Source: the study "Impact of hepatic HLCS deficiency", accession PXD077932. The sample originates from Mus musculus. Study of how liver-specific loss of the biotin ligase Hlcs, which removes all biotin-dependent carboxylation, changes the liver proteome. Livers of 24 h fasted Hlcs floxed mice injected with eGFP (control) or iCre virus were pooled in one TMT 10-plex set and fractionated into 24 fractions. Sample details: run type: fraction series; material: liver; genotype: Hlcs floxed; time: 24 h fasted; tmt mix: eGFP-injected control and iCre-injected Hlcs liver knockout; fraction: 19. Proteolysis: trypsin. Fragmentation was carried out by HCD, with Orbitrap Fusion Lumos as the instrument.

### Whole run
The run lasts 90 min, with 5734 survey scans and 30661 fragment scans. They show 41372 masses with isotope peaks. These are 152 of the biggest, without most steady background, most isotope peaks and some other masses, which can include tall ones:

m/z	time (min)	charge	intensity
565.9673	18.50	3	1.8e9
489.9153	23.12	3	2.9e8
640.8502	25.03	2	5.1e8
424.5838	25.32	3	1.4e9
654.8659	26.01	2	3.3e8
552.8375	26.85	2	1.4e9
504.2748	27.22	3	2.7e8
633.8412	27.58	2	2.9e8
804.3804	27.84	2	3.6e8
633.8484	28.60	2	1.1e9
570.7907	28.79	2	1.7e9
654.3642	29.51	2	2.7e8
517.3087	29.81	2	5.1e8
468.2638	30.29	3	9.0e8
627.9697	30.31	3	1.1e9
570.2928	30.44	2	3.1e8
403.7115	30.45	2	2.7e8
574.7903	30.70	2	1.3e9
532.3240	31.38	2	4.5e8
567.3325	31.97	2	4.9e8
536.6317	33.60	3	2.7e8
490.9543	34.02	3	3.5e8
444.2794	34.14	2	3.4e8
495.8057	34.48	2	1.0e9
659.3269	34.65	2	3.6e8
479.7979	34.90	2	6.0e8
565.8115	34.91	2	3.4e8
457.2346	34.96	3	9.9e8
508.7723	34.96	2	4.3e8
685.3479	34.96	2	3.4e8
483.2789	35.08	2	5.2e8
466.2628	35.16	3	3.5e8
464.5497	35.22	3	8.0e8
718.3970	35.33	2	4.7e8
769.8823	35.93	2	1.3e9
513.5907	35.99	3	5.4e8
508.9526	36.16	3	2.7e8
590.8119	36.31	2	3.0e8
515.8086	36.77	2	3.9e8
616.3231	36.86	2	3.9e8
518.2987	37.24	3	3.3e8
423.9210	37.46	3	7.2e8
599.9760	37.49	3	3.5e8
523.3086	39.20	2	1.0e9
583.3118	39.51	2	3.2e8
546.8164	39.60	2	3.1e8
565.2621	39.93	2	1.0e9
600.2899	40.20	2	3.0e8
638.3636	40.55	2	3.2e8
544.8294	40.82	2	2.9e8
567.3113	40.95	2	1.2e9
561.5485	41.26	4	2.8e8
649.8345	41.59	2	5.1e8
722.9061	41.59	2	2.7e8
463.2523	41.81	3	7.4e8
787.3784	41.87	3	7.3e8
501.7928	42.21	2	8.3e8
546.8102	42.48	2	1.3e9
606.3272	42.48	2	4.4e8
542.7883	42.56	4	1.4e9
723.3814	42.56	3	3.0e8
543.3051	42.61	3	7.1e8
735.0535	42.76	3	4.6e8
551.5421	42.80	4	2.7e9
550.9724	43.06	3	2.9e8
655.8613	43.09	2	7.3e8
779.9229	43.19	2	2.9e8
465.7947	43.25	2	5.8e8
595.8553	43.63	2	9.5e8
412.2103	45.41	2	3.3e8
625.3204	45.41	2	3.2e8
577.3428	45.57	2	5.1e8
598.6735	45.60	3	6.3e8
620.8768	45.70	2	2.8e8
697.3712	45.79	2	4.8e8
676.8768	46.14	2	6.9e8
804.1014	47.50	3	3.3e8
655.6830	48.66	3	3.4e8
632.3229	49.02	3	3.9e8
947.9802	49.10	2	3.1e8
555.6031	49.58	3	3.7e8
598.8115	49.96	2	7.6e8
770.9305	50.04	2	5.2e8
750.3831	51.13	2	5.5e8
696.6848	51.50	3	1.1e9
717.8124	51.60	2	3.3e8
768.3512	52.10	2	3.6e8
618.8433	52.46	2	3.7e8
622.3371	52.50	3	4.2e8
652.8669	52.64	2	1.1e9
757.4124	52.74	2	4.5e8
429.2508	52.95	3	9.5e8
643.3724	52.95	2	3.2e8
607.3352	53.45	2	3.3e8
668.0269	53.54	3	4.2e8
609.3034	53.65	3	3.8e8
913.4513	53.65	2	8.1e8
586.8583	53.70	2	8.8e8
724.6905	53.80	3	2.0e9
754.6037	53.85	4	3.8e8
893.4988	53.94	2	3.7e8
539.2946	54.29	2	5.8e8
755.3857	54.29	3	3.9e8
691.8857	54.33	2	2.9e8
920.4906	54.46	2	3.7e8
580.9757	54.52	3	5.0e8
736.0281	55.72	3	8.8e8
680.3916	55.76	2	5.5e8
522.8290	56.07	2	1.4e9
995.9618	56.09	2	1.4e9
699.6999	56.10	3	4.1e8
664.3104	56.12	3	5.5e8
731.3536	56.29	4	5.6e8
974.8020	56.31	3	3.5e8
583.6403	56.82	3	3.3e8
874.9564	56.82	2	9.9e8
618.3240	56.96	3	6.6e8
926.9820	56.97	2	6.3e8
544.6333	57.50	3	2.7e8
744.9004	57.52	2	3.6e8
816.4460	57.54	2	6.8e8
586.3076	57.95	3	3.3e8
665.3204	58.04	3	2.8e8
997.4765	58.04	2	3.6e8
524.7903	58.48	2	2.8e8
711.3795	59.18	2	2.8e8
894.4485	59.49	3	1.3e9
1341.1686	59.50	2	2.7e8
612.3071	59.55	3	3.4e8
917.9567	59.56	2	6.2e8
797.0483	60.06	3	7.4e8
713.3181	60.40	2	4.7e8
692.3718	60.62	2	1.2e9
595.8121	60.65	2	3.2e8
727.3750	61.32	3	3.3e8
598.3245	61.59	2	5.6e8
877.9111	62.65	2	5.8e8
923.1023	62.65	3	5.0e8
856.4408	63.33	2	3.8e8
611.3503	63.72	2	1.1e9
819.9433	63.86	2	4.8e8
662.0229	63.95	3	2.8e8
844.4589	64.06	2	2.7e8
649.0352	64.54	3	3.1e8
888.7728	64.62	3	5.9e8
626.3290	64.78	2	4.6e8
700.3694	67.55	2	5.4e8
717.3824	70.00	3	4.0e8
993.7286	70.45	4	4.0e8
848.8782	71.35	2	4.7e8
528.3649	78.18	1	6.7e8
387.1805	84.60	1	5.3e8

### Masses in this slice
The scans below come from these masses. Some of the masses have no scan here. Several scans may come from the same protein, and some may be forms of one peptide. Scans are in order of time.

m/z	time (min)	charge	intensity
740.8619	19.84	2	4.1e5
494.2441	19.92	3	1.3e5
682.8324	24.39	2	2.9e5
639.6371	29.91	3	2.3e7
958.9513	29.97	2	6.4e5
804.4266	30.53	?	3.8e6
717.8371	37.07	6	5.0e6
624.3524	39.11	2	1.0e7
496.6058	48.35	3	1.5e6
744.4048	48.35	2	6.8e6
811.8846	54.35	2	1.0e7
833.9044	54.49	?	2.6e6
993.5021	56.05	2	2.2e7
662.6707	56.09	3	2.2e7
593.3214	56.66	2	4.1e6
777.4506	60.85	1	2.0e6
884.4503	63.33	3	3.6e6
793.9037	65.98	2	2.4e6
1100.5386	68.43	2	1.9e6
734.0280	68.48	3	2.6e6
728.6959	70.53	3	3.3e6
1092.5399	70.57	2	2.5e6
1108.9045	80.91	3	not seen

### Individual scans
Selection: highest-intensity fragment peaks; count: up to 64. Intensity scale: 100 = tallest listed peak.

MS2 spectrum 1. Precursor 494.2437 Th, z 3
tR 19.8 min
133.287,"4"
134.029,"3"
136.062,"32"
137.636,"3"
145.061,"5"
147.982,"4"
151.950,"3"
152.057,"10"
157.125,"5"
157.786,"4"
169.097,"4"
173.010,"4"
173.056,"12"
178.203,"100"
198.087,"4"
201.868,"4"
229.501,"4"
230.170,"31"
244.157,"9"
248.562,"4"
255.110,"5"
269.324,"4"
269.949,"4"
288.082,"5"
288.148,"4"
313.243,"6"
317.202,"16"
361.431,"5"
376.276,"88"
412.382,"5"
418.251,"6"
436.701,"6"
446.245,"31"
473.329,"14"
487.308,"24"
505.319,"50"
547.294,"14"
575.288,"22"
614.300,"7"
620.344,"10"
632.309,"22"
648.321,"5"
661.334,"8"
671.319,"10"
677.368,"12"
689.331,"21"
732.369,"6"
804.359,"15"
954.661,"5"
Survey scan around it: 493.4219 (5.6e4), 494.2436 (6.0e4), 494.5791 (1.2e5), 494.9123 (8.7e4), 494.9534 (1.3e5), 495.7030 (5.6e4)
Best match: (+229.16)-SEEGGDGDEK(+229.16) (confidence 99%)
Fragment matches:
  145.061 GD-CO internal
  173.056 GD internal
  230.170 whole tag
  244.157 y2-H2O²⁺
  288.082 DGD internal
  317.202 b1
  376.276 y1
  418.251 a2
  446.245 b2
  487.308 y2-H2O
  505.319 y2
  547.294 a3
  575.288 b3
  614.300 b4-H2O
  620.344 y3
  632.309 b4
  661.334 a5
  671.319 b5-H2O
  677.368 y4
  689.331 b5
  804.359 b6

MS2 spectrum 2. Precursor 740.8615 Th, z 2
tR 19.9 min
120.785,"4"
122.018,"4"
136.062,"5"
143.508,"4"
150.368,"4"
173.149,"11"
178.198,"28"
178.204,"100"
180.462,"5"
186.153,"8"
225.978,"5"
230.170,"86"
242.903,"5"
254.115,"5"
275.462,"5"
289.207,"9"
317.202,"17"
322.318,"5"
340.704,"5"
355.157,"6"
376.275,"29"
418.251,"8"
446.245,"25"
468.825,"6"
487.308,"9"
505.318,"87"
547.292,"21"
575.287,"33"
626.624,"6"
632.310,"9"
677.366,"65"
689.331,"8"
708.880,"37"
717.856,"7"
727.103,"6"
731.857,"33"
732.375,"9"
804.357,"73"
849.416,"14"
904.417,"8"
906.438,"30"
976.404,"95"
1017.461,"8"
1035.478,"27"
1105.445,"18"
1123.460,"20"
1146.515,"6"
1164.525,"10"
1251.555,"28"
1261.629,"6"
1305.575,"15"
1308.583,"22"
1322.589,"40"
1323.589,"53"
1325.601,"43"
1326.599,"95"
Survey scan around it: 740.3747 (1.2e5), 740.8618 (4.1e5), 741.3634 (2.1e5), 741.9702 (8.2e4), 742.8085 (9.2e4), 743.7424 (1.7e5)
Same neutral mass as scan 1, in a different charge state and at about the same time. The peaks in common include that scan's b2, b3, b4, b5, b6, y1, y2 and y4.
Best match: (+229.16)-SEEGGDGDEK(+229.16) (confidence 99%)
Fragment matches:
  230.170 whole tag
  289.207 a1
  317.202 b1
  376.275 y1
  418.251 a2
  446.245 b2
  487.308 y2-H2O
  505.318 y2
  547.292 a3
  575.287 b3
  632.310 b4
  677.366 y4
  689.331 b5
  731.857 parent-H2O²⁺
  804.357 b6
  849.416 y6
  906.438 y7
  976.404 b8
  1017.461 y8-H2O
  1035.478 y8
  1105.445 b9
  1146.515 y9-H2O
  1164.525 y9

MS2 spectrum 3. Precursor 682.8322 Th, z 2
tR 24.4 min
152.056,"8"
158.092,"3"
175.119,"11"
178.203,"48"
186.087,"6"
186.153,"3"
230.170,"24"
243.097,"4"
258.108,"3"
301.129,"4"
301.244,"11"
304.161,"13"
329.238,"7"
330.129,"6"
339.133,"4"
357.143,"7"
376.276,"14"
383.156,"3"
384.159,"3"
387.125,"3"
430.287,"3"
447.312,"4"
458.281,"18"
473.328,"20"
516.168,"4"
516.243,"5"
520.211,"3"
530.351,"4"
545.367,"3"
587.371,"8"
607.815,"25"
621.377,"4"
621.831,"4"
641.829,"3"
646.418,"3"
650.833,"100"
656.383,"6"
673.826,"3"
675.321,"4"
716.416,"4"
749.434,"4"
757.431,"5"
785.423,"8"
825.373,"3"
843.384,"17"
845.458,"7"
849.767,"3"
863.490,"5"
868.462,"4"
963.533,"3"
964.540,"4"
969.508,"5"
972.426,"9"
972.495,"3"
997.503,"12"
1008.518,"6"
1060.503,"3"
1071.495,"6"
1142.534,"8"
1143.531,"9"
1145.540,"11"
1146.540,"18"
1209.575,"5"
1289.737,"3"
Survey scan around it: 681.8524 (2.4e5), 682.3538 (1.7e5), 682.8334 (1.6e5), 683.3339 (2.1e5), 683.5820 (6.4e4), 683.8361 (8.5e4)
Best match: (+229.16)-VEPTEM(+15.99)EER (confidence 85%)
Fragment matches:
  158.092 y1-NH3
  175.119 y1
  230.170 whole tag
  301.244 a1
  304.161 y2
  329.238 b1
  430.287 a2
  458.281 b2
  516.243 y4-CH4SO
  650.833 parent-CH4SO²⁺
  656.383 b4
  673.826 parent-H2O²⁺
  757.431 a5
  785.423 b5
  843.384 y7-CH4SO
  868.462 b6-CH4SO
  972.426 y8-CH4SO
  997.503 b7-CH4SO

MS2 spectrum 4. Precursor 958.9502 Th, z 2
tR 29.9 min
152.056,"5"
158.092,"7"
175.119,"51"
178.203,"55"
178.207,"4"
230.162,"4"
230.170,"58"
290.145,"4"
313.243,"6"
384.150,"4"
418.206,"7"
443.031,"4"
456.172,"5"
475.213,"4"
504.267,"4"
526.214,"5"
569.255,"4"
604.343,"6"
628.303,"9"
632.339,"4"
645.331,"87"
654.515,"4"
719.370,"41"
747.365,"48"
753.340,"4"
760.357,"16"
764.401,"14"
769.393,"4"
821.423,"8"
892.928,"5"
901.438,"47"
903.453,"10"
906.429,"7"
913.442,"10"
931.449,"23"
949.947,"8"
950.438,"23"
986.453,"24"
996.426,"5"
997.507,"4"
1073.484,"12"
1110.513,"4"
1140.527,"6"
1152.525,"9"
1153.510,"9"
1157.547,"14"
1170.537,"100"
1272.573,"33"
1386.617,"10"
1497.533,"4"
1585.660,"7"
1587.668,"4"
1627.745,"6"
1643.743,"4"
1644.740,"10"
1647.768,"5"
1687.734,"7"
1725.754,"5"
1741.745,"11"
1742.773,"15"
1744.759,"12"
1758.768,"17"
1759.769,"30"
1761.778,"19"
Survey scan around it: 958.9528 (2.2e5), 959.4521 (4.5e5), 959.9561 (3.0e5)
Best match: DC(+57.02)NK(+229.16)PSPEDNIQDR (confidence 99%)
Fragment matches:
  158.092 y1-NH3
  175.119 y1
  230.170 whole tag
  290.145 y2
  418.206 y3
  456.172 PEDN internal
  526.214 PSPED internal
  569.255 PEDNI internal
  628.303 y5-NH3
  632.339 C(+57.02)NK(+229.16) internal
  645.331 y5
  719.370 a4
  747.365 b4
  760.357 y6
  764.401 y11²⁺
  821.423 y12²⁺
  892.928 y13-NH3²⁺
  901.438 y13²⁺
  903.453 a6
  913.442 b6-H2O
  931.449 b6
  949.947 parent-H2O²⁺
  950.438 parent-NH3²⁺
  986.453 y8
  1073.484 y9
  1140.527 b8-NH3
  1152.525 y10-H2O
  1153.510 y10-NH3
  1157.547 b8
  1170.537 y10
  1272.573 b9
  1386.617 b10
  1627.745 b12
  1725.754 b13-NH3
  1742.773 b13

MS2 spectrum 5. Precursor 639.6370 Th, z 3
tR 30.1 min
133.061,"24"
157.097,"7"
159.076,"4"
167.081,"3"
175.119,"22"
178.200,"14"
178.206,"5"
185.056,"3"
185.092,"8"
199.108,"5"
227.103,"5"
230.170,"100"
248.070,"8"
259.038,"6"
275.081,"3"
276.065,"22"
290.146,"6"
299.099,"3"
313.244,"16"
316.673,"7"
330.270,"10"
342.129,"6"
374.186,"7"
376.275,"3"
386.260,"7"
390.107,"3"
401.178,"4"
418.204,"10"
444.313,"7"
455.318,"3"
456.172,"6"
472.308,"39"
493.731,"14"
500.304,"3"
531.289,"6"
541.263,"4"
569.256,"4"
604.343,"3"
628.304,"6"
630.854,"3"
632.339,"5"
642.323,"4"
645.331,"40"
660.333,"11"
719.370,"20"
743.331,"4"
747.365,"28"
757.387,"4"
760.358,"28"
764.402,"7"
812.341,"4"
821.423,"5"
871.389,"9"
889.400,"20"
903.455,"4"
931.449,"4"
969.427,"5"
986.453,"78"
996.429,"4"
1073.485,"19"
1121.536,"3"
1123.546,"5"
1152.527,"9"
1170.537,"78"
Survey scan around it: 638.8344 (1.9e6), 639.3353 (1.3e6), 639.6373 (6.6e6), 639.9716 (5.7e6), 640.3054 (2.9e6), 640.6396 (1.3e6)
The same neutral mass as scan 4, in a different charge state and at about the same time. The peaks in common include scan 4's y3, y5, y6, y8, y9, y10, y11²⁺ and y12²⁺.
Best match: DC(+57.02)NK(+229.16)PSPEDNIQDR (confidence 99%)
Fragment matches:
  157.097 PS-CO internal
  167.081 PS-H2O internal
  175.119 y1
  185.092 PS internal
  199.108 PE-CO internal
  227.103 PE internal
  230.170 whole tag
  248.070 a2
  275.081 C(+57.02)N internal
  276.065 b2
  290.146 y2
  342.129 PED internal
  374.186 b4²⁺
  390.107 b3
  401.178 y3-NH3
  418.204 y3
  444.313 NK(+229.16)-CO internal
  455.318 K(+229.16)P internal
  456.172 PEDN internal
  472.308 NK(+229.16) internal
  493.731 y8²⁺
  531.289 y4
  569.256 PEDNI internal
  628.304 y5-NH3
  632.339 C(+57.02)NK(+229.16) internal
  645.331 y5
  719.370 a4
  743.331 y6-NH3
  747.365 b4
  760.358 y6
  764.402 y11²⁺
  821.423 y12²⁺
  871.389 y7-H2O
  889.400 y7
  903.455 a6
  931.449 b6
  969.427 y8-NH3
  986.453 y8
  1073.485 y9
  1152.527 y10-H2O
  1170.537 y10

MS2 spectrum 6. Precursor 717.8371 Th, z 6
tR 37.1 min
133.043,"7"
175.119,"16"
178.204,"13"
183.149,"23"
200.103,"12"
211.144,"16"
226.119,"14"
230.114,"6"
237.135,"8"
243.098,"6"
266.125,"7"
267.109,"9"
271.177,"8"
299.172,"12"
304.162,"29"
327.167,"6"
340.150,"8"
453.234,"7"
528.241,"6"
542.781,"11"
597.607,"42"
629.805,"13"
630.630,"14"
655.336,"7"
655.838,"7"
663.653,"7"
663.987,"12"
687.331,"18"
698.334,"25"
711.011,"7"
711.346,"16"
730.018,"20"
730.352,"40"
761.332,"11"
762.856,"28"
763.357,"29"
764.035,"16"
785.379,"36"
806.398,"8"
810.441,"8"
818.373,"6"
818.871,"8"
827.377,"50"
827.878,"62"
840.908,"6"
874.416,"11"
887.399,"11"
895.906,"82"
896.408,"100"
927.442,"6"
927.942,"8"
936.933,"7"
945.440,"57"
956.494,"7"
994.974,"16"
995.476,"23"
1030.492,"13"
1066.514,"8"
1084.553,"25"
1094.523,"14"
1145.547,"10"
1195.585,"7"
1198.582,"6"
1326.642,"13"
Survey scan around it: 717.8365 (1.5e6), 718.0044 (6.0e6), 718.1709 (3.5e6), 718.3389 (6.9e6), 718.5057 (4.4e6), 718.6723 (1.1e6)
Best match: (+42.01)-AEPLLTEHQHQPQTSNC(+57.02)TGAAVVHEEHTSERPPSAEER (confidence 99%)
Fragment matches:
  133.043 Imm-C(cam)
  175.119 y1
  183.149 PL-CO internal
  200.103 GAA internal
  211.144 PL internal
  226.119 QP internal
  230.114 QT internal
  237.135 VH internal
  243.098 b2
  266.125 HQ internal
  267.109 EH internal
  299.172 GAAV internal
  304.162 y2
  327.167 PQT internal
  340.150 b3
  453.234 b4
  528.241 PQTSN internal
  597.607 y15³⁺
  629.805 y11²⁺
  630.630 y16³⁺
  663.653 y17³⁺
  663.987 y17³⁺+i
  687.331 y18³⁺
  698.334 y12²⁺
  711.011 y19³⁺
  711.346 y19³⁺+i
  730.018 y20³⁺
  730.352 y20³⁺+i
  762.856 y13²⁺
  763.357 y13²⁺+i
  785.379 y7
  818.373 y14-H2O²⁺
  818.871 y14-NH3²⁺
  827.377 y14²⁺
  827.878 y14²⁺+i
  887.399 y15-NH3²⁺
  895.906 y15²⁺
  896.408 y15²⁺+i
  927.442 b16²⁺
  927.942 b16²⁺+i
  936.933 y16-NH3²⁺
  945.440 y16²⁺
  994.974 y17²⁺
  995.476 y17²⁺+i
  1030.492 y18²⁺
  1094.523 y20²⁺
  1198.582 b10
  1326.642 b11

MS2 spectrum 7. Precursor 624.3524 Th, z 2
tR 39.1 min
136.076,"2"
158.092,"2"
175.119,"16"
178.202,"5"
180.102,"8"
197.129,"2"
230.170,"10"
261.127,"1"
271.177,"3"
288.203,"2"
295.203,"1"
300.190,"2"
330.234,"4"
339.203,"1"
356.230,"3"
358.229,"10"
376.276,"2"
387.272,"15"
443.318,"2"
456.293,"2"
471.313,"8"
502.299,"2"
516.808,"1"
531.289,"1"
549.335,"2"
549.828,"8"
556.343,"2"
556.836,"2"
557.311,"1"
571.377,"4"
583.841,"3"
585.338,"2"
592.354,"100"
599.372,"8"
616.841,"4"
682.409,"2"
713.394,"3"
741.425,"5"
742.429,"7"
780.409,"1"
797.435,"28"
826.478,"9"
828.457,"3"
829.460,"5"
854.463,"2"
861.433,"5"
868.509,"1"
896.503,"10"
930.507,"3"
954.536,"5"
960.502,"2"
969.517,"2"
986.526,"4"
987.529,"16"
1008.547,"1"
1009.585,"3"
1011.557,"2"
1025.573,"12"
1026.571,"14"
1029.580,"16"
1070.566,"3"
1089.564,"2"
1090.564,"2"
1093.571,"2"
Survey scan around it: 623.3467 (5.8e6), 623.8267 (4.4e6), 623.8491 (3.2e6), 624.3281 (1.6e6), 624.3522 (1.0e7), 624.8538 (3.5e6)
Best match: (+229.16)-QLQM(+15.99)DVIR (confidence 99%)
Fragment matches:
  158.092 y1-NH3
  175.119 y1
  230.170 whole tag
  271.177 y2-NH3
  288.203 y2
  330.234 a1
  358.229 b1
  387.272 y3
  443.318 a2
  471.313 b2
  502.299 y4
  571.377 a3
  585.338 y5-CH4SO
  592.354 parent-CH4SO²⁺
  599.372 b3
  682.409 b4-CH4SO
  713.394 y6-CH4SO
  797.435 b5-CH4SO
  826.478 y7-CH4SO
  861.433 b5
  896.503 b6-CH4SO
  960.502 b6
  1009.585 b7-CH4SO

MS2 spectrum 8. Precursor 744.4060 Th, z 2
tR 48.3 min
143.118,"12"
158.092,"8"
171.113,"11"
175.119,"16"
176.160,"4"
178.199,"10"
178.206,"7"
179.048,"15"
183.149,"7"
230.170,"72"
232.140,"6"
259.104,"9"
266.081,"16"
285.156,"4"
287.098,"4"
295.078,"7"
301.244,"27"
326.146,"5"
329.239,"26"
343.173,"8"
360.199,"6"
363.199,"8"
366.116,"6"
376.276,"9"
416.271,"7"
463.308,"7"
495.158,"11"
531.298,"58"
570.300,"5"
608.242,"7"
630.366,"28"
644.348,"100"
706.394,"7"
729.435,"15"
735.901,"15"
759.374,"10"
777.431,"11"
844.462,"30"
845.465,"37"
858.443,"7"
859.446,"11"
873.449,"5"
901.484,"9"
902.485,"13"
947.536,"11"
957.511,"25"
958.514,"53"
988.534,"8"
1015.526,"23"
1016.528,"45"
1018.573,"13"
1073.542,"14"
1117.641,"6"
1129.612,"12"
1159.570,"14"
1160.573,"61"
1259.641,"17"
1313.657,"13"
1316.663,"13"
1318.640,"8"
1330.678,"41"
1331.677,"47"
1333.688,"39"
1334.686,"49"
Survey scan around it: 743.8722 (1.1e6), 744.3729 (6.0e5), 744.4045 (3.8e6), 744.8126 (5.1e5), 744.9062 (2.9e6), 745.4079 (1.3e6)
Best match: (+229.16)-VSDVVDGNIQGR (confidence 99%)
Fragment matches:
  158.092 y1-NH3
  175.119 y1
  230.170 whole tag
  232.140 y2
  285.156 GNI internal
  287.098 DGN internal
  301.244 a1
  329.239 b1
  343.173 y3-NH3
  360.199 y3
  416.271 b2
  531.298 b3
  570.300 y5-NH3
  630.366 b4
  644.348 y6
  729.435 b5
  759.374 y7
  844.462 b6
  858.443 y8
  901.484 b7
  957.511 y9
  1015.526 b8
  1159.570 y11

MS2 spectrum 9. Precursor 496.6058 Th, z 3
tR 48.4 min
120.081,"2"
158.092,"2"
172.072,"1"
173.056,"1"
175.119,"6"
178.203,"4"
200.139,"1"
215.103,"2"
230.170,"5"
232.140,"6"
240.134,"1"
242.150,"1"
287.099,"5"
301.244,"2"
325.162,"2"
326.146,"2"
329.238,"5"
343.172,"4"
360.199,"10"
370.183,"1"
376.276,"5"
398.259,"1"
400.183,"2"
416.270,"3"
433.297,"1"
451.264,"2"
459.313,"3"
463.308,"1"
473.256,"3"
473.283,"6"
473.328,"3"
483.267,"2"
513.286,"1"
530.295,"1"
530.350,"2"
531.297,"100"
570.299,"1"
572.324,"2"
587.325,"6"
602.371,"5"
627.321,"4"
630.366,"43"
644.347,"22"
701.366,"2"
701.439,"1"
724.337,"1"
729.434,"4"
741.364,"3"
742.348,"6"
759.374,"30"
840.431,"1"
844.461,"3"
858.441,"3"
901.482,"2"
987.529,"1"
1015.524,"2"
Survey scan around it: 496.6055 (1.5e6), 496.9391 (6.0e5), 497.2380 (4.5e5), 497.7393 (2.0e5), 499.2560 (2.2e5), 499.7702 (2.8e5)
The same neutral mass as scan 8, at another charge and at about the same time. Shared peaks include scan 8's b7, b8, y1, y2, y3, y6, y7 and y8.
Best match: (+229.16)-VSDVVDGNIQGR (confidence 99%)
Fragment matches:
  158.092 y1-NH3
  172.072 GN internal
  173.056 DG internal
  175.119 y1
  215.103 DV internal
  230.170 whole tag
  232.140 y2
  242.150 IQ internal
  287.099 DGN internal
  301.244 a1
  329.238 b1
  343.172 y3-NH3
  360.199 y3
  398.259 b2-H2O
  400.183 DGNI internal
  416.270 b2
  473.283 y4
  513.286 b3-H2O
  531.297 b3
  570.299 y5-NH3
  587.325 y5
  602.371 a4
  627.321 y6-NH3
  630.366 b4
  644.347 y6
  701.439 a5
  729.434 b5
  741.364 y7-H2O
  742.348 y7-NH3
  759.374 y7
  840.431 y8-H2O
  844.461 b6
  858.441 y8
  901.482 b7
  987.529 a8
  1015.524 b8

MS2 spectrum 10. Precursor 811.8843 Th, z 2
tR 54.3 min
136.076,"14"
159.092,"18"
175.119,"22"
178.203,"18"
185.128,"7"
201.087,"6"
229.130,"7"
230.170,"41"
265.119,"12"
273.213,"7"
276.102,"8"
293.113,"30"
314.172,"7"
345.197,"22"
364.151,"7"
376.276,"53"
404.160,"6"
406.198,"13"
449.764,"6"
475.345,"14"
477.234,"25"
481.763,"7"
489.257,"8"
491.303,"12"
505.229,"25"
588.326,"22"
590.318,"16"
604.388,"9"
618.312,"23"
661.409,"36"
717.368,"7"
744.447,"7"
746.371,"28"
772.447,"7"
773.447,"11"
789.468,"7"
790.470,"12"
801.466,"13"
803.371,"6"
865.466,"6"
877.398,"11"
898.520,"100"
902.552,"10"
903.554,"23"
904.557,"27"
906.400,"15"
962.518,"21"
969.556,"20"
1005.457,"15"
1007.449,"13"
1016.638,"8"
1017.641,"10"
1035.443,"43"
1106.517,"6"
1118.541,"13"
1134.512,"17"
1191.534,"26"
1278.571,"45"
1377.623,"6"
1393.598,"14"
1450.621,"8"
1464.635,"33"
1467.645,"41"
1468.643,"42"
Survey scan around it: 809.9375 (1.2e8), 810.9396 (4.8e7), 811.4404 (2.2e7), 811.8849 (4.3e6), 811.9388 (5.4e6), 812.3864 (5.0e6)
Best match: (+229.16)-DC(+57.02)IQC(+57.02)EVGWAR (confidence 99%)
Fragment matches:
  159.092 Imm-W
  175.119 y1
  229.130 y2-NH3
  230.170 whole tag
  345.197 b1
  477.234 a2
  489.257 y4
  505.229 b2
  588.326 y5
  590.318 a3
  618.312 b3
  717.368 y6
  746.371 b4
  803.371 parent-NH3²⁺
  877.398 y7
  906.400 b5
  1005.457 y8
  1007.449 a6
  1035.443 b6
  1106.517 a7
  1118.541 y9
  1134.512 b7
  1191.534 b8
  1278.571 y10
  1377.623 b9

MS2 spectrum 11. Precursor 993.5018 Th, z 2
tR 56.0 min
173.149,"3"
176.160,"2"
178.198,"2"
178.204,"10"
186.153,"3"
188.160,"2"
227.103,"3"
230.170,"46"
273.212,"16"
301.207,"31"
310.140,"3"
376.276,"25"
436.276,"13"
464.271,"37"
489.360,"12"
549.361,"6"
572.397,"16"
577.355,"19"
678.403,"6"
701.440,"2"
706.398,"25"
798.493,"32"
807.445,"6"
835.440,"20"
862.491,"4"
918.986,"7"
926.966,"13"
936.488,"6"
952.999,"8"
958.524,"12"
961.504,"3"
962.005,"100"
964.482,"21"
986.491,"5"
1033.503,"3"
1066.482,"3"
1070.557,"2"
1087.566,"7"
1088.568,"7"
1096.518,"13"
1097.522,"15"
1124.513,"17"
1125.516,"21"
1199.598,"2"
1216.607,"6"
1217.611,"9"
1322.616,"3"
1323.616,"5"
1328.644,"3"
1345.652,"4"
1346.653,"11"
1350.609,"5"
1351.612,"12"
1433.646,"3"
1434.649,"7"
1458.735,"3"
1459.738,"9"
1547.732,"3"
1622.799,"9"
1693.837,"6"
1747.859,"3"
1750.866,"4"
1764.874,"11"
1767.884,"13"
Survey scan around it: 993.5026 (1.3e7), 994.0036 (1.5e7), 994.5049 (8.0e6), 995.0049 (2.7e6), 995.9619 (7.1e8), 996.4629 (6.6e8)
Best match: (+229.16)-AYLEEEC(+57.02)PEM(+15.99)LK(+229.16) (confidence 99%)
Fragment matches:
  230.170 whole tag
  273.212 a1
  301.207 b1
  376.276 y1
  436.276 a2
  464.271 b2
  489.360 y2
  549.361 a3
  572.397 y3-CH4SO
  577.355 b3
  678.403 a4
  701.440 y4-CH4SO
  706.398 b4
  798.493 y5-CH4SO
  807.445 a5
  835.440 b5
  862.491 y5
  936.488 a6
  958.524 y6-CH4SO
  961.504 parent-CH4SO²⁺
  964.482 b6
  1087.566 y7-CH4SO
  1088.568 y7-CH4SO+i
  1096.518 a7
  1097.522 a7+i
  1124.513 b7
  1125.516 b7+i
  1216.607 y8-CH4SO
  1217.611 y8-CH4SO+i
  1322.616 a9
  1323.616 a9+i
  1345.652 y9-CH4SO
  1350.609 b9
  1433.646 b10-CH4SO
  1458.735 y10-CH4SO

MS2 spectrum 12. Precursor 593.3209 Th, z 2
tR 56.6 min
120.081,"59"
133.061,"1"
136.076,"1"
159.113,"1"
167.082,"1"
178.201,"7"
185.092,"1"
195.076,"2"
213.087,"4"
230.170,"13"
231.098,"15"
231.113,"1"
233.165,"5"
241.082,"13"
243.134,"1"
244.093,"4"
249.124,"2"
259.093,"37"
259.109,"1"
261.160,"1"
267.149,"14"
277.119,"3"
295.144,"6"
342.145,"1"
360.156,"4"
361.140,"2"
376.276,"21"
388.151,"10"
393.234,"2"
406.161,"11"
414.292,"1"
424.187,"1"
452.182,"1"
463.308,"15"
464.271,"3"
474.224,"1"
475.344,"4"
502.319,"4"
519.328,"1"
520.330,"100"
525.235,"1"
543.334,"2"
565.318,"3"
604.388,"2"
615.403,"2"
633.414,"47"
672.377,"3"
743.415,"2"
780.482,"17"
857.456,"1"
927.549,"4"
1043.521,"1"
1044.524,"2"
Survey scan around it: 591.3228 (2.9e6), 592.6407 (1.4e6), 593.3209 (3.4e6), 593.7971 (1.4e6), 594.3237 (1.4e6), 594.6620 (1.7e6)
Best match: EEFFIGSK(+229.16) (confidence 99%)
Fragment matches:
  120.081 Imm-F
  230.170 whole tag
  231.098 a2
  233.165 FI-CO internal
  241.082 b2-H2O
  249.124 EF-CO internal
  259.093 b2
  259.109 EF-H2O internal
  261.160 FI internal
  267.149 FF-CO internal
  277.119 EF internal
  295.144 FF internal
  376.276 y1
  388.151 b3-H2O
  406.161 b3
  424.187 EFF internal
  463.308 y2
  502.319 y3-H2O
  520.330 y3
  615.403 y4-H2O
  633.414 y4
  780.482 y5
  927.549 y6

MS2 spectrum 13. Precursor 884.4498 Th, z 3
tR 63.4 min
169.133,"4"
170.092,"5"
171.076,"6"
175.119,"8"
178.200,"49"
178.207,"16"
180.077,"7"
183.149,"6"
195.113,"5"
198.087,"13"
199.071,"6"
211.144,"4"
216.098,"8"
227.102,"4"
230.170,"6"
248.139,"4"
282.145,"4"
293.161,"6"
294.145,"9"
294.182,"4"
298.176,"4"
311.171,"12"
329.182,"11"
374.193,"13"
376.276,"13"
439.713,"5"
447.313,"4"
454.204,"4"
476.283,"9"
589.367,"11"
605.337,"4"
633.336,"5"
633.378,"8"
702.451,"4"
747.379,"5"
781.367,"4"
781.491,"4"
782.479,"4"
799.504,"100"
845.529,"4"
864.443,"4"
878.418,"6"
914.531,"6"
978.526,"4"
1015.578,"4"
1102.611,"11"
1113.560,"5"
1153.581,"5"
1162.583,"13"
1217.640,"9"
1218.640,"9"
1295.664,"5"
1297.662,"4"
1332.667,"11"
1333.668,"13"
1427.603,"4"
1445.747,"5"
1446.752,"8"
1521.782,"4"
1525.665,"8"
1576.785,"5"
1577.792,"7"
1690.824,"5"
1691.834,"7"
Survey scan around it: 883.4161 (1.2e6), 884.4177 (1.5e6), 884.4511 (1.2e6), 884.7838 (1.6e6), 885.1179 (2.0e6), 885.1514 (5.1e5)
Best match: QSLPPVTTHNMIDDSTDPILSTIR (confidence 99%)
Fragment matches:
  175.119 y1
  183.149 LP-CO internal
  195.113 PP internal
  198.087 b2-H2O
  199.071 b2-NH3
  211.144 LP internal
  216.098 b2
  294.182 PPV internal
  298.176 SLP internal
  311.171 b3-H2O
  329.182 b3
  454.204 TTHN internal
  476.283 y4
  589.367 y5
  633.336 PPVTTH internal
  702.451 y6
  781.491 y7-H2O
  782.479 y7-NH3
  799.504 y7
  914.531 y8
  1015.578 y9
  1102.611 y10
  1113.560 y20²⁺
  1153.581 y21-NH3²⁺
  1217.640 y11
  1218.640 y11+i
  1332.667 y12
  1333.668 y12+i
  1445.747 y13
  1446.752 y13+i
  1576.785 y14
  1577.792 y14+i
  1690.824 y15
  1691.834 y15+i

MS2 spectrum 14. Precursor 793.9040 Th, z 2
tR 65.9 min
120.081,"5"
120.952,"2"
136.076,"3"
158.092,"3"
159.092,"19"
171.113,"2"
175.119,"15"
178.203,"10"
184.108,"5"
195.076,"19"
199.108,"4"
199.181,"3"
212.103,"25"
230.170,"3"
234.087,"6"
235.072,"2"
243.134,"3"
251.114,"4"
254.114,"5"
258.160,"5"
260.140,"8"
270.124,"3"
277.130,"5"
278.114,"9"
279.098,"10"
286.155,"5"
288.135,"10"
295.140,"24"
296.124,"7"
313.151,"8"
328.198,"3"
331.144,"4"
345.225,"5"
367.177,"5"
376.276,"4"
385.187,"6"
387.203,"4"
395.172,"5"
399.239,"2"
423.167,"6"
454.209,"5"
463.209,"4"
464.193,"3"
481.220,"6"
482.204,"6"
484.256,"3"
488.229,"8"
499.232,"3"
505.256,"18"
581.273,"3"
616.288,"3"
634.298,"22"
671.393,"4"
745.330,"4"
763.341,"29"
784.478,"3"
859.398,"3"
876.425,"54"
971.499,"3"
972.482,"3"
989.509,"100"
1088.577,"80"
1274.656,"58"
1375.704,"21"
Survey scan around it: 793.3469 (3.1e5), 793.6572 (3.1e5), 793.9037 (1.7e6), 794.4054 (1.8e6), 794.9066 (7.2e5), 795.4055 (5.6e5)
Best match: NPTWVLLEEC(+57.02)GLR (confidence 99%)
Fragment matches:
  158.092 y1-NH3
  159.092 Imm-W
  171.113 GL internal
  175.119 y1
  184.108 a2
  195.076 b2-NH3
  199.108 PT internal
  212.103 b2
  243.134 LE internal
  258.160 WV-CO internal
  260.140 TW-CO internal
  270.124 TW-H2O internal
  286.155 WV internal
  288.135 TW internal
  295.140 b3-H2O
  296.124 b3-NH3
  313.151 b3
  328.198 y3-NH3
  331.144 C(+57.02)GL internal
  345.225 y3
  367.177 PTW-H2O internal
  385.187 PTW internal
  387.203 TWV internal
  399.239 WVL internal
  481.220 b4-H2O
  482.204 b4-NH3
  484.256 PTWV internal
  488.229 y4-NH3
  499.232 b4
  505.256 y4
  581.273 b5-NH3
  616.288 y5-H2O
  634.298 y5
  745.330 y6-H2O
  763.341 y6
  859.398 y7-NH3
  876.425 y7
  971.499 y8-H2O
  972.482 y8-NH3
  989.509 y8
  1088.577 y9
  1274.656 y10
  1375.704 y11

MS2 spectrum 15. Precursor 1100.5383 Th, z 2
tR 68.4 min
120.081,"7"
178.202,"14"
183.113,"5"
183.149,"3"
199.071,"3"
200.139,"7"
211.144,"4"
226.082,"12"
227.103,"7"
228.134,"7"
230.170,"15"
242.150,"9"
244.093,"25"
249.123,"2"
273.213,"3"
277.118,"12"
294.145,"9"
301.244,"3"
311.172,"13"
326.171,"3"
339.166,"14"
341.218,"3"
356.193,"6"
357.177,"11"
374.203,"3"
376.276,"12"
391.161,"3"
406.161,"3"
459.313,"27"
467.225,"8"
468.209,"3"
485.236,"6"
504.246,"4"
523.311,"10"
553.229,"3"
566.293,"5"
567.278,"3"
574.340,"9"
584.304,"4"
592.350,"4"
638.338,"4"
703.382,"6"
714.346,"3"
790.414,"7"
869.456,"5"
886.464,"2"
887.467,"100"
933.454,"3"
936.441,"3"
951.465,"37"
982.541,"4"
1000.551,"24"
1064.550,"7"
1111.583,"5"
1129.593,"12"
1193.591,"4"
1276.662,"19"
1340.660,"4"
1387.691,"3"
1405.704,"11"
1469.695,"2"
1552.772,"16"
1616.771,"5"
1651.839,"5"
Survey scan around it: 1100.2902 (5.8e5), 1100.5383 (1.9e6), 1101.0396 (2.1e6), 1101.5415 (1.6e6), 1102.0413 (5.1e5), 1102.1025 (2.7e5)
Best match: ENIQVFEFELPSEDM(+15.99)K(+229.16) (confidence 99%)
Fragment matches:
  120.081 Imm-F
  226.082 b2-H2O
  230.170 whole tag
  244.093 b2
  339.166 b3-H2O
  341.218 IQV internal
  356.193 NIQ internal
  357.177 b3
  376.276 y1
  406.161 EFE internal
  459.313 y2-CH4SO
  467.225 b4-H2O
  468.209 b4-NH3
  485.236 b4
  504.246 QVFE internal
  523.311 y2
  553.229 FEFE internal
  566.293 b5-H2O
  567.278 b5-NH3
  574.340 y3-CH4SO
  584.304 b5
  638.338 y3
  703.382 y4-CH4SO
  714.346 b6-NH3
  790.414 y5-CH4SO
  887.467 y6-CH4SO
  933.454 y6-H2O
  951.465 y6
  1000.551 y7-CH4SO
  1064.550 y7
  1129.593 y8-CH4SO
  1193.591 y8
  1276.662 y9-CH4SO
  1340.660 y9
  1405.704 y10-CH4SO
  1469.695 y10
  1552.772 y11-CH4SO
  1616.771 y11
  1651.839 y12-CH4SO

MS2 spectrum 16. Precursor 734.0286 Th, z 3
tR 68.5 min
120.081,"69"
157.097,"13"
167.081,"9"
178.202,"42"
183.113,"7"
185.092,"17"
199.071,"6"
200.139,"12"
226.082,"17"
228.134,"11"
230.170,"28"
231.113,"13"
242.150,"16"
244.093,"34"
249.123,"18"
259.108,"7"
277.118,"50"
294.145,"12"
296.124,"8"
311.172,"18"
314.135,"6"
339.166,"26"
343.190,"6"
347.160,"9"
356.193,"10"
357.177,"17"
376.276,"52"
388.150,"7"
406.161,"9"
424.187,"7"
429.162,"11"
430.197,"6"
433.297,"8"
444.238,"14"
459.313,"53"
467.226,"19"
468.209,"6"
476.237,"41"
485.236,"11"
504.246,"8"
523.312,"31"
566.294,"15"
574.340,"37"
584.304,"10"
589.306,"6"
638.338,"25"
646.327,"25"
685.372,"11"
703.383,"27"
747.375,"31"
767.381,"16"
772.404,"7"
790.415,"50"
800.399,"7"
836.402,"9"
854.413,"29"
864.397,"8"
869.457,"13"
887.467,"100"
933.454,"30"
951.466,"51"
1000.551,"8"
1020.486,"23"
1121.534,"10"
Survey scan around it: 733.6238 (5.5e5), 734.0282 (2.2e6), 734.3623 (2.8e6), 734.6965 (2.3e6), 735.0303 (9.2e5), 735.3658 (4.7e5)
Same neutral mass as scan 15, in a different charge state and at about the same time. Shared peaks include scan 15's b2, b3, b4, b5, y1, y2, y3 and y6.
Best match: ENIQVFEFELPSEDM(+15.99)K(+229.16) (confidence 99%)
Fragment matches:
  120.081 Imm-F
  226.082 b2-H2O
  230.170 whole tag
  244.093 b2
  296.124 PSE-H2O internal
  314.135 PSE internal
  339.166 b3-H2O
  356.193 NIQ internal
  357.177 b3
  376.276 y1
  388.150 EFE-H2O internal
  406.161 EFE internal
  424.187 FEF internal
  429.162 PSED internal
  444.238 y6-CH4SO²⁺
  459.313 y2-CH4SO
  467.226 b4-H2O
  468.209 b4-NH3
  476.237 y6²⁺
  485.236 b4
  504.246 QVFE internal
  523.312 y2
  566.294 b5-H2O
  574.340 y3-CH4SO
  584.304 b5
  638.338 y3
  703.383 y4-CH4SO
  767.381 y4
  790.415 y5-CH4SO
  836.402 y5-H2O
  854.413 y5
  887.467 y6-CH4SO
  933.454 y6-H2O
  951.466 y6
  1000.551 y7-CH4SO

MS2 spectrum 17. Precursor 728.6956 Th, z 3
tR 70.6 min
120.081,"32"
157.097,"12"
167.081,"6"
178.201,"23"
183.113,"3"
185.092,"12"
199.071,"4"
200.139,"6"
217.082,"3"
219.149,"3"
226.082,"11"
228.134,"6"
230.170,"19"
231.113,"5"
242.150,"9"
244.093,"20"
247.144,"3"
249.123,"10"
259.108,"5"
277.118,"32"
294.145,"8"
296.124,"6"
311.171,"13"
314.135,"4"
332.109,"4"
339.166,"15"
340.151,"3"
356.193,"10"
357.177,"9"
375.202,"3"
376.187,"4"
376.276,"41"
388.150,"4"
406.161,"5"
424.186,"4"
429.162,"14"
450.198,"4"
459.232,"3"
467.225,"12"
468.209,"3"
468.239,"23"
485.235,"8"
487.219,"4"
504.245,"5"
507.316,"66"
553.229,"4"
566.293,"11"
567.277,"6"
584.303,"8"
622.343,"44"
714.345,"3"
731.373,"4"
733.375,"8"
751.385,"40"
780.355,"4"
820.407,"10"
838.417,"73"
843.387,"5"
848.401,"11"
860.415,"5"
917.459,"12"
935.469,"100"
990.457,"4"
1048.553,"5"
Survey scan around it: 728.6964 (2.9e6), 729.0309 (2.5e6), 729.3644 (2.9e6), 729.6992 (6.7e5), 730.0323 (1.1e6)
Compared with scan 15, this peptide measures about 16.00 Da lighter. Recurring here: scan 15's b2, b3, b4, b5 and y1. Moved by the same mass: that scan's y2 to 507.316, y3 to 622.343, y6 to 935.469, y7 to 1048.553.
Best match: ENIQVFEFELPSEDMK(+229.16) (confidence 99%)
Fragment matches:
  120.081 Imm-F
  157.097 PS-CO internal
  167.081 PS-H2O internal
  185.092 PS internal
  199.071 SE-H2O internal
  200.139 NI-CO internal
  217.082 SE internal
  219.149 VF-CO internal
  226.082 b2-H2O
  228.134 NI internal
  230.170 whole tag
  242.150 IQ internal
  244.093 b2
  247.144 VF internal
  249.123 FE-CO internal
  259.108 FE-H2O internal
  277.118 FE internal
  296.124 PSE-H2O internal
  314.135 PSE internal
  332.109 SED internal
  339.166 b3-H2O
  340.151 b3-NH3
  356.193 NIQ internal
  357.177 b3
  375.202 QVF internal
  376.187 VFE internal
  376.276 y1
  388.150 EFE-H2O internal
  406.161 EFE internal
  424.186 FEF internal
  429.162 PSED internal
  459.232 y6-H2O²⁺
  467.225 b4-H2O
  468.209 b4-NH3
  468.239 y6²⁺
  485.235 b4
  504.245 QVFE internal
  507.316 y2
  553.229 FEFE internal
  566.293 b5-H2O
  567.277 b5-NH3
  584.303 b5
  622.343 y3
  714.345 b6-NH3
  731.373 b6
  733.375 y4-H2O
  751.385 y4
  820.407 y5-H2O
  838.417 y5
  843.387 b7-NH3
  860.415 b7
  917.459 y6-H2O
  935.469 y6
  990.457 b8-NH3
  1048.553 y7

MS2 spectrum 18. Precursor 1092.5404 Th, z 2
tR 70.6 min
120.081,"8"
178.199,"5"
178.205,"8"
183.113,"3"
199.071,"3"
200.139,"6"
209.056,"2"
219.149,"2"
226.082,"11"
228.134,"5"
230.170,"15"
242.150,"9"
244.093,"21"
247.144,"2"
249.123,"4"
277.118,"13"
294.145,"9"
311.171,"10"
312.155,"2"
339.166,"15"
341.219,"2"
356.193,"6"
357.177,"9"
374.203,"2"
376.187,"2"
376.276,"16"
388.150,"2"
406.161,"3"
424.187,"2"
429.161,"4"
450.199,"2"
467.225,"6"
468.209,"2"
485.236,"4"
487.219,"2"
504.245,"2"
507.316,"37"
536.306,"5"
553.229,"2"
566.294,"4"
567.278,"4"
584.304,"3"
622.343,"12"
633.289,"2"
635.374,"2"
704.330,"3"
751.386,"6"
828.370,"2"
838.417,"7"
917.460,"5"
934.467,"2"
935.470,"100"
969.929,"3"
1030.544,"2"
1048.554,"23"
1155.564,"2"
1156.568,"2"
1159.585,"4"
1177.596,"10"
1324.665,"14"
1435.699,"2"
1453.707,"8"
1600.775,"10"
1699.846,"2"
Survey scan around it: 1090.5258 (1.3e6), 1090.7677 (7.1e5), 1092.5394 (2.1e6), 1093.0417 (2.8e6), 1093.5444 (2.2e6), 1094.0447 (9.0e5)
Same neutral mass as scan 17, at another charge and at about the same time. Shared peaks include scan 17's b5, y1, y2, y3, y4, y5, y6 and y7.
Best match: ENIQVFEFELPSEDMK(+229.16) (confidence 99%)
Fragment matches:
  120.081 Imm-F
  200.139 NI-CO internal
  219.149 VF-CO internal
  226.082 b2-H2O
  228.134 NI internal
  230.170 whole tag
  242.150 IQ internal
  244.093 b2
  247.144 VF internal
  249.123 FE-CO internal
  277.118 FE internal
  339.166 b3-H2O
  341.219 IQV internal
  356.193 NIQ internal
  357.177 b3
  376.187 VFE internal
  376.276 y1
  388.150 EFE-H2O internal
  406.161 EFE internal
  424.187 FEF internal
  429.161 PSED internal
  467.225 b4-H2O
  468.209 b4-NH3
  485.236 b4
  504.245 QVFE internal
  507.316 y2
  553.229 FEFE internal
  566.294 b5-H2O
  567.278 b5-NH3
  584.304 b5
  622.343 y3
  751.386 y4
  838.417 y5
  917.460 y6-H2O
  935.470 y6
  1030.544 y7-H2O
  1048.554 y7
  1159.585 y8-H2O
  1177.596 y8
  1324.665 y9
  1435.699 y10-H2O
  1453.707 y10
  1600.775 y11
  1699.846 y12

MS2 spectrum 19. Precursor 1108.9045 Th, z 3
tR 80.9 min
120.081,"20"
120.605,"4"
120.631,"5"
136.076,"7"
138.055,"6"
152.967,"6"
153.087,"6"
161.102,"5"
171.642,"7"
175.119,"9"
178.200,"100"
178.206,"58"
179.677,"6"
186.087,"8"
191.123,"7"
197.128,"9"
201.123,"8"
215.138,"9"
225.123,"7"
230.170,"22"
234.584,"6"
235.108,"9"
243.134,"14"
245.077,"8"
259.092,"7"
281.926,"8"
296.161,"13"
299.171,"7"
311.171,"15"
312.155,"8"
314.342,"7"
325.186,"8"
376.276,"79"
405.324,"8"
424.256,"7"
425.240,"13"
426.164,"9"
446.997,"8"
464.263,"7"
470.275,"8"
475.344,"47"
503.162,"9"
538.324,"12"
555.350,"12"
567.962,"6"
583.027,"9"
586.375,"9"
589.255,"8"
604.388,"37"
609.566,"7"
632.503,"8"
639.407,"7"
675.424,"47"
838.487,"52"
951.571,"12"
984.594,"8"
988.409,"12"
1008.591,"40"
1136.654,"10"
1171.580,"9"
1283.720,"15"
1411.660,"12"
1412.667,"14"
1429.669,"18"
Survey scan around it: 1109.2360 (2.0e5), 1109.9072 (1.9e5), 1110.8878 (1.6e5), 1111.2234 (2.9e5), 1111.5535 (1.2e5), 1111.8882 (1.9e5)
Best match: QLSLLSDGIDEEELIEAADFQGLYAEVK(+229.16) (confidence 90%)
Fragment matches:
  120.081 Imm-F
  136.076 Imm-Y
  186.087 QG internal
  201.123 LS internal
  215.138 EL-CO internal
  225.123 b2-NH3
  230.170 whole tag
  235.108 YA internal
  243.134 EL internal
  245.077 DE internal
  259.092 EE internal
  299.171 QGL internal
  311.171 b3-H2O
  312.155 b3-NH3
  376.276 y1
  424.256 b4-H2O
  425.240 b4-NH3
  475.344 y2
  503.162 DEEE internal
  538.324 b5-NH3
  555.350 b5
  586.375 y3-H2O
  604.388 y3
  675.424 y4
  838.487 y5
  951.571 y6
  1008.591 y7
  1136.654 y8
  1171.580 b11
  1283.720 y9
  1411.660 b13-H2O
  1412.667 b13-H2O+i
  1429.669 b13

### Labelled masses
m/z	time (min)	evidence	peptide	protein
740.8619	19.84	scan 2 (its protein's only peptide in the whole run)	(+229.16)-SEEGGDGDEK(+229.16)	Atp2b1 (rests on one peptide)
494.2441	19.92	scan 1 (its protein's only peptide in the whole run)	(+229.16)-SEEGGDGDEK(+229.16)	Atp2b1 (rests on one peptide)
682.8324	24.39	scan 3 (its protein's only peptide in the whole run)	(+229.16)-VEPTEM(+15.99)EER	Ep300 (rests on one peptide)
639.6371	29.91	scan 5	DC(+57.02)NK(+229.16)PSPEDNIQDR	Cp
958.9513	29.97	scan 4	DC(+57.02)NK(+229.16)PSPEDNIQDR	Cp
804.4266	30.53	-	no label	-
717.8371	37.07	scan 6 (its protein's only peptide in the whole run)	(+42.01)-AEPLLTEHQHQPQTSNC(+57.02)TGAAVVHEEHTSERPPSAEER	Hexim1 (rests on one peptide)
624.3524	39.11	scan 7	(+229.16)-QLQM(+15.99)DVIR	Twf1
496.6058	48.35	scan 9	(+229.16)-VSDVVDGNIQGR	Gsdmd
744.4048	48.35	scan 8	(+229.16)-VSDVVDGNIQGR	Gsdmd
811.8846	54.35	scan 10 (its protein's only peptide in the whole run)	(+229.16)-DC(+57.02)IQC(+57.02)EVGWAR	Creld2 (rests on one peptide)
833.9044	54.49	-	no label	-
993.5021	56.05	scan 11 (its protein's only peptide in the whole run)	(+229.16)-AYLEEEC(+57.02)PEM(+15.99)LK(+229.16)	Azgp1 (rests on one peptide)
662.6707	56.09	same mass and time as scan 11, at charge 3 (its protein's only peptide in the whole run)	(+229.16)-AYLEEEC(+57.02)PEM(+15.99)LK(+229.16)	Azgp1 (rests on one peptide)
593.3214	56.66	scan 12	EEFFIGSK(+229.16)	Cp
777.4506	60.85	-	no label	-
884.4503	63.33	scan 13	QSLPPVTTHNMIDDSTDPILSTIR	Gys2
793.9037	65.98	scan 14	NPTWVLLEEC(+57.02)GLR	Gsdmd
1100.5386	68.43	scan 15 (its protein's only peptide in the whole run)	ENIQVFEFELPSEDM(+15.99)K(+229.16)	Akr1c19 (rests on one peptide)
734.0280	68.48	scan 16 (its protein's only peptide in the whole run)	ENIQVFEFELPSEDM(+15.99)K(+229.16)	Akr1c19 (rests on one peptide)
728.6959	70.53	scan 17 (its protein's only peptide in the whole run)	ENIQVFEFELPSEDMK(+229.16)	Akr1c19 (rests on one peptide)
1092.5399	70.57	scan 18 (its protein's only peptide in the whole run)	ENIQVFEFELPSEDMK(+229.16)	Akr1c19 (rests on one peptide)
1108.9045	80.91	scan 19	QLSLLSDGIDEEELIEAADFQGLYAEVK(+229.16)	Gsdmd

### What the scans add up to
- Scans 4, 5 and 12: 2 peptides of Ceruloplasmin (Cp, Q61147). These scans cover residues 355-368 and 766-773 of its 1061 residues.
- Scans 8, 9, 14 and 19: 3 peptides of Gasdermin-D (Gsdmd, Q9D8T2). These scans cover residues 83-94, 270-297 and 439-451 of its 487 residues.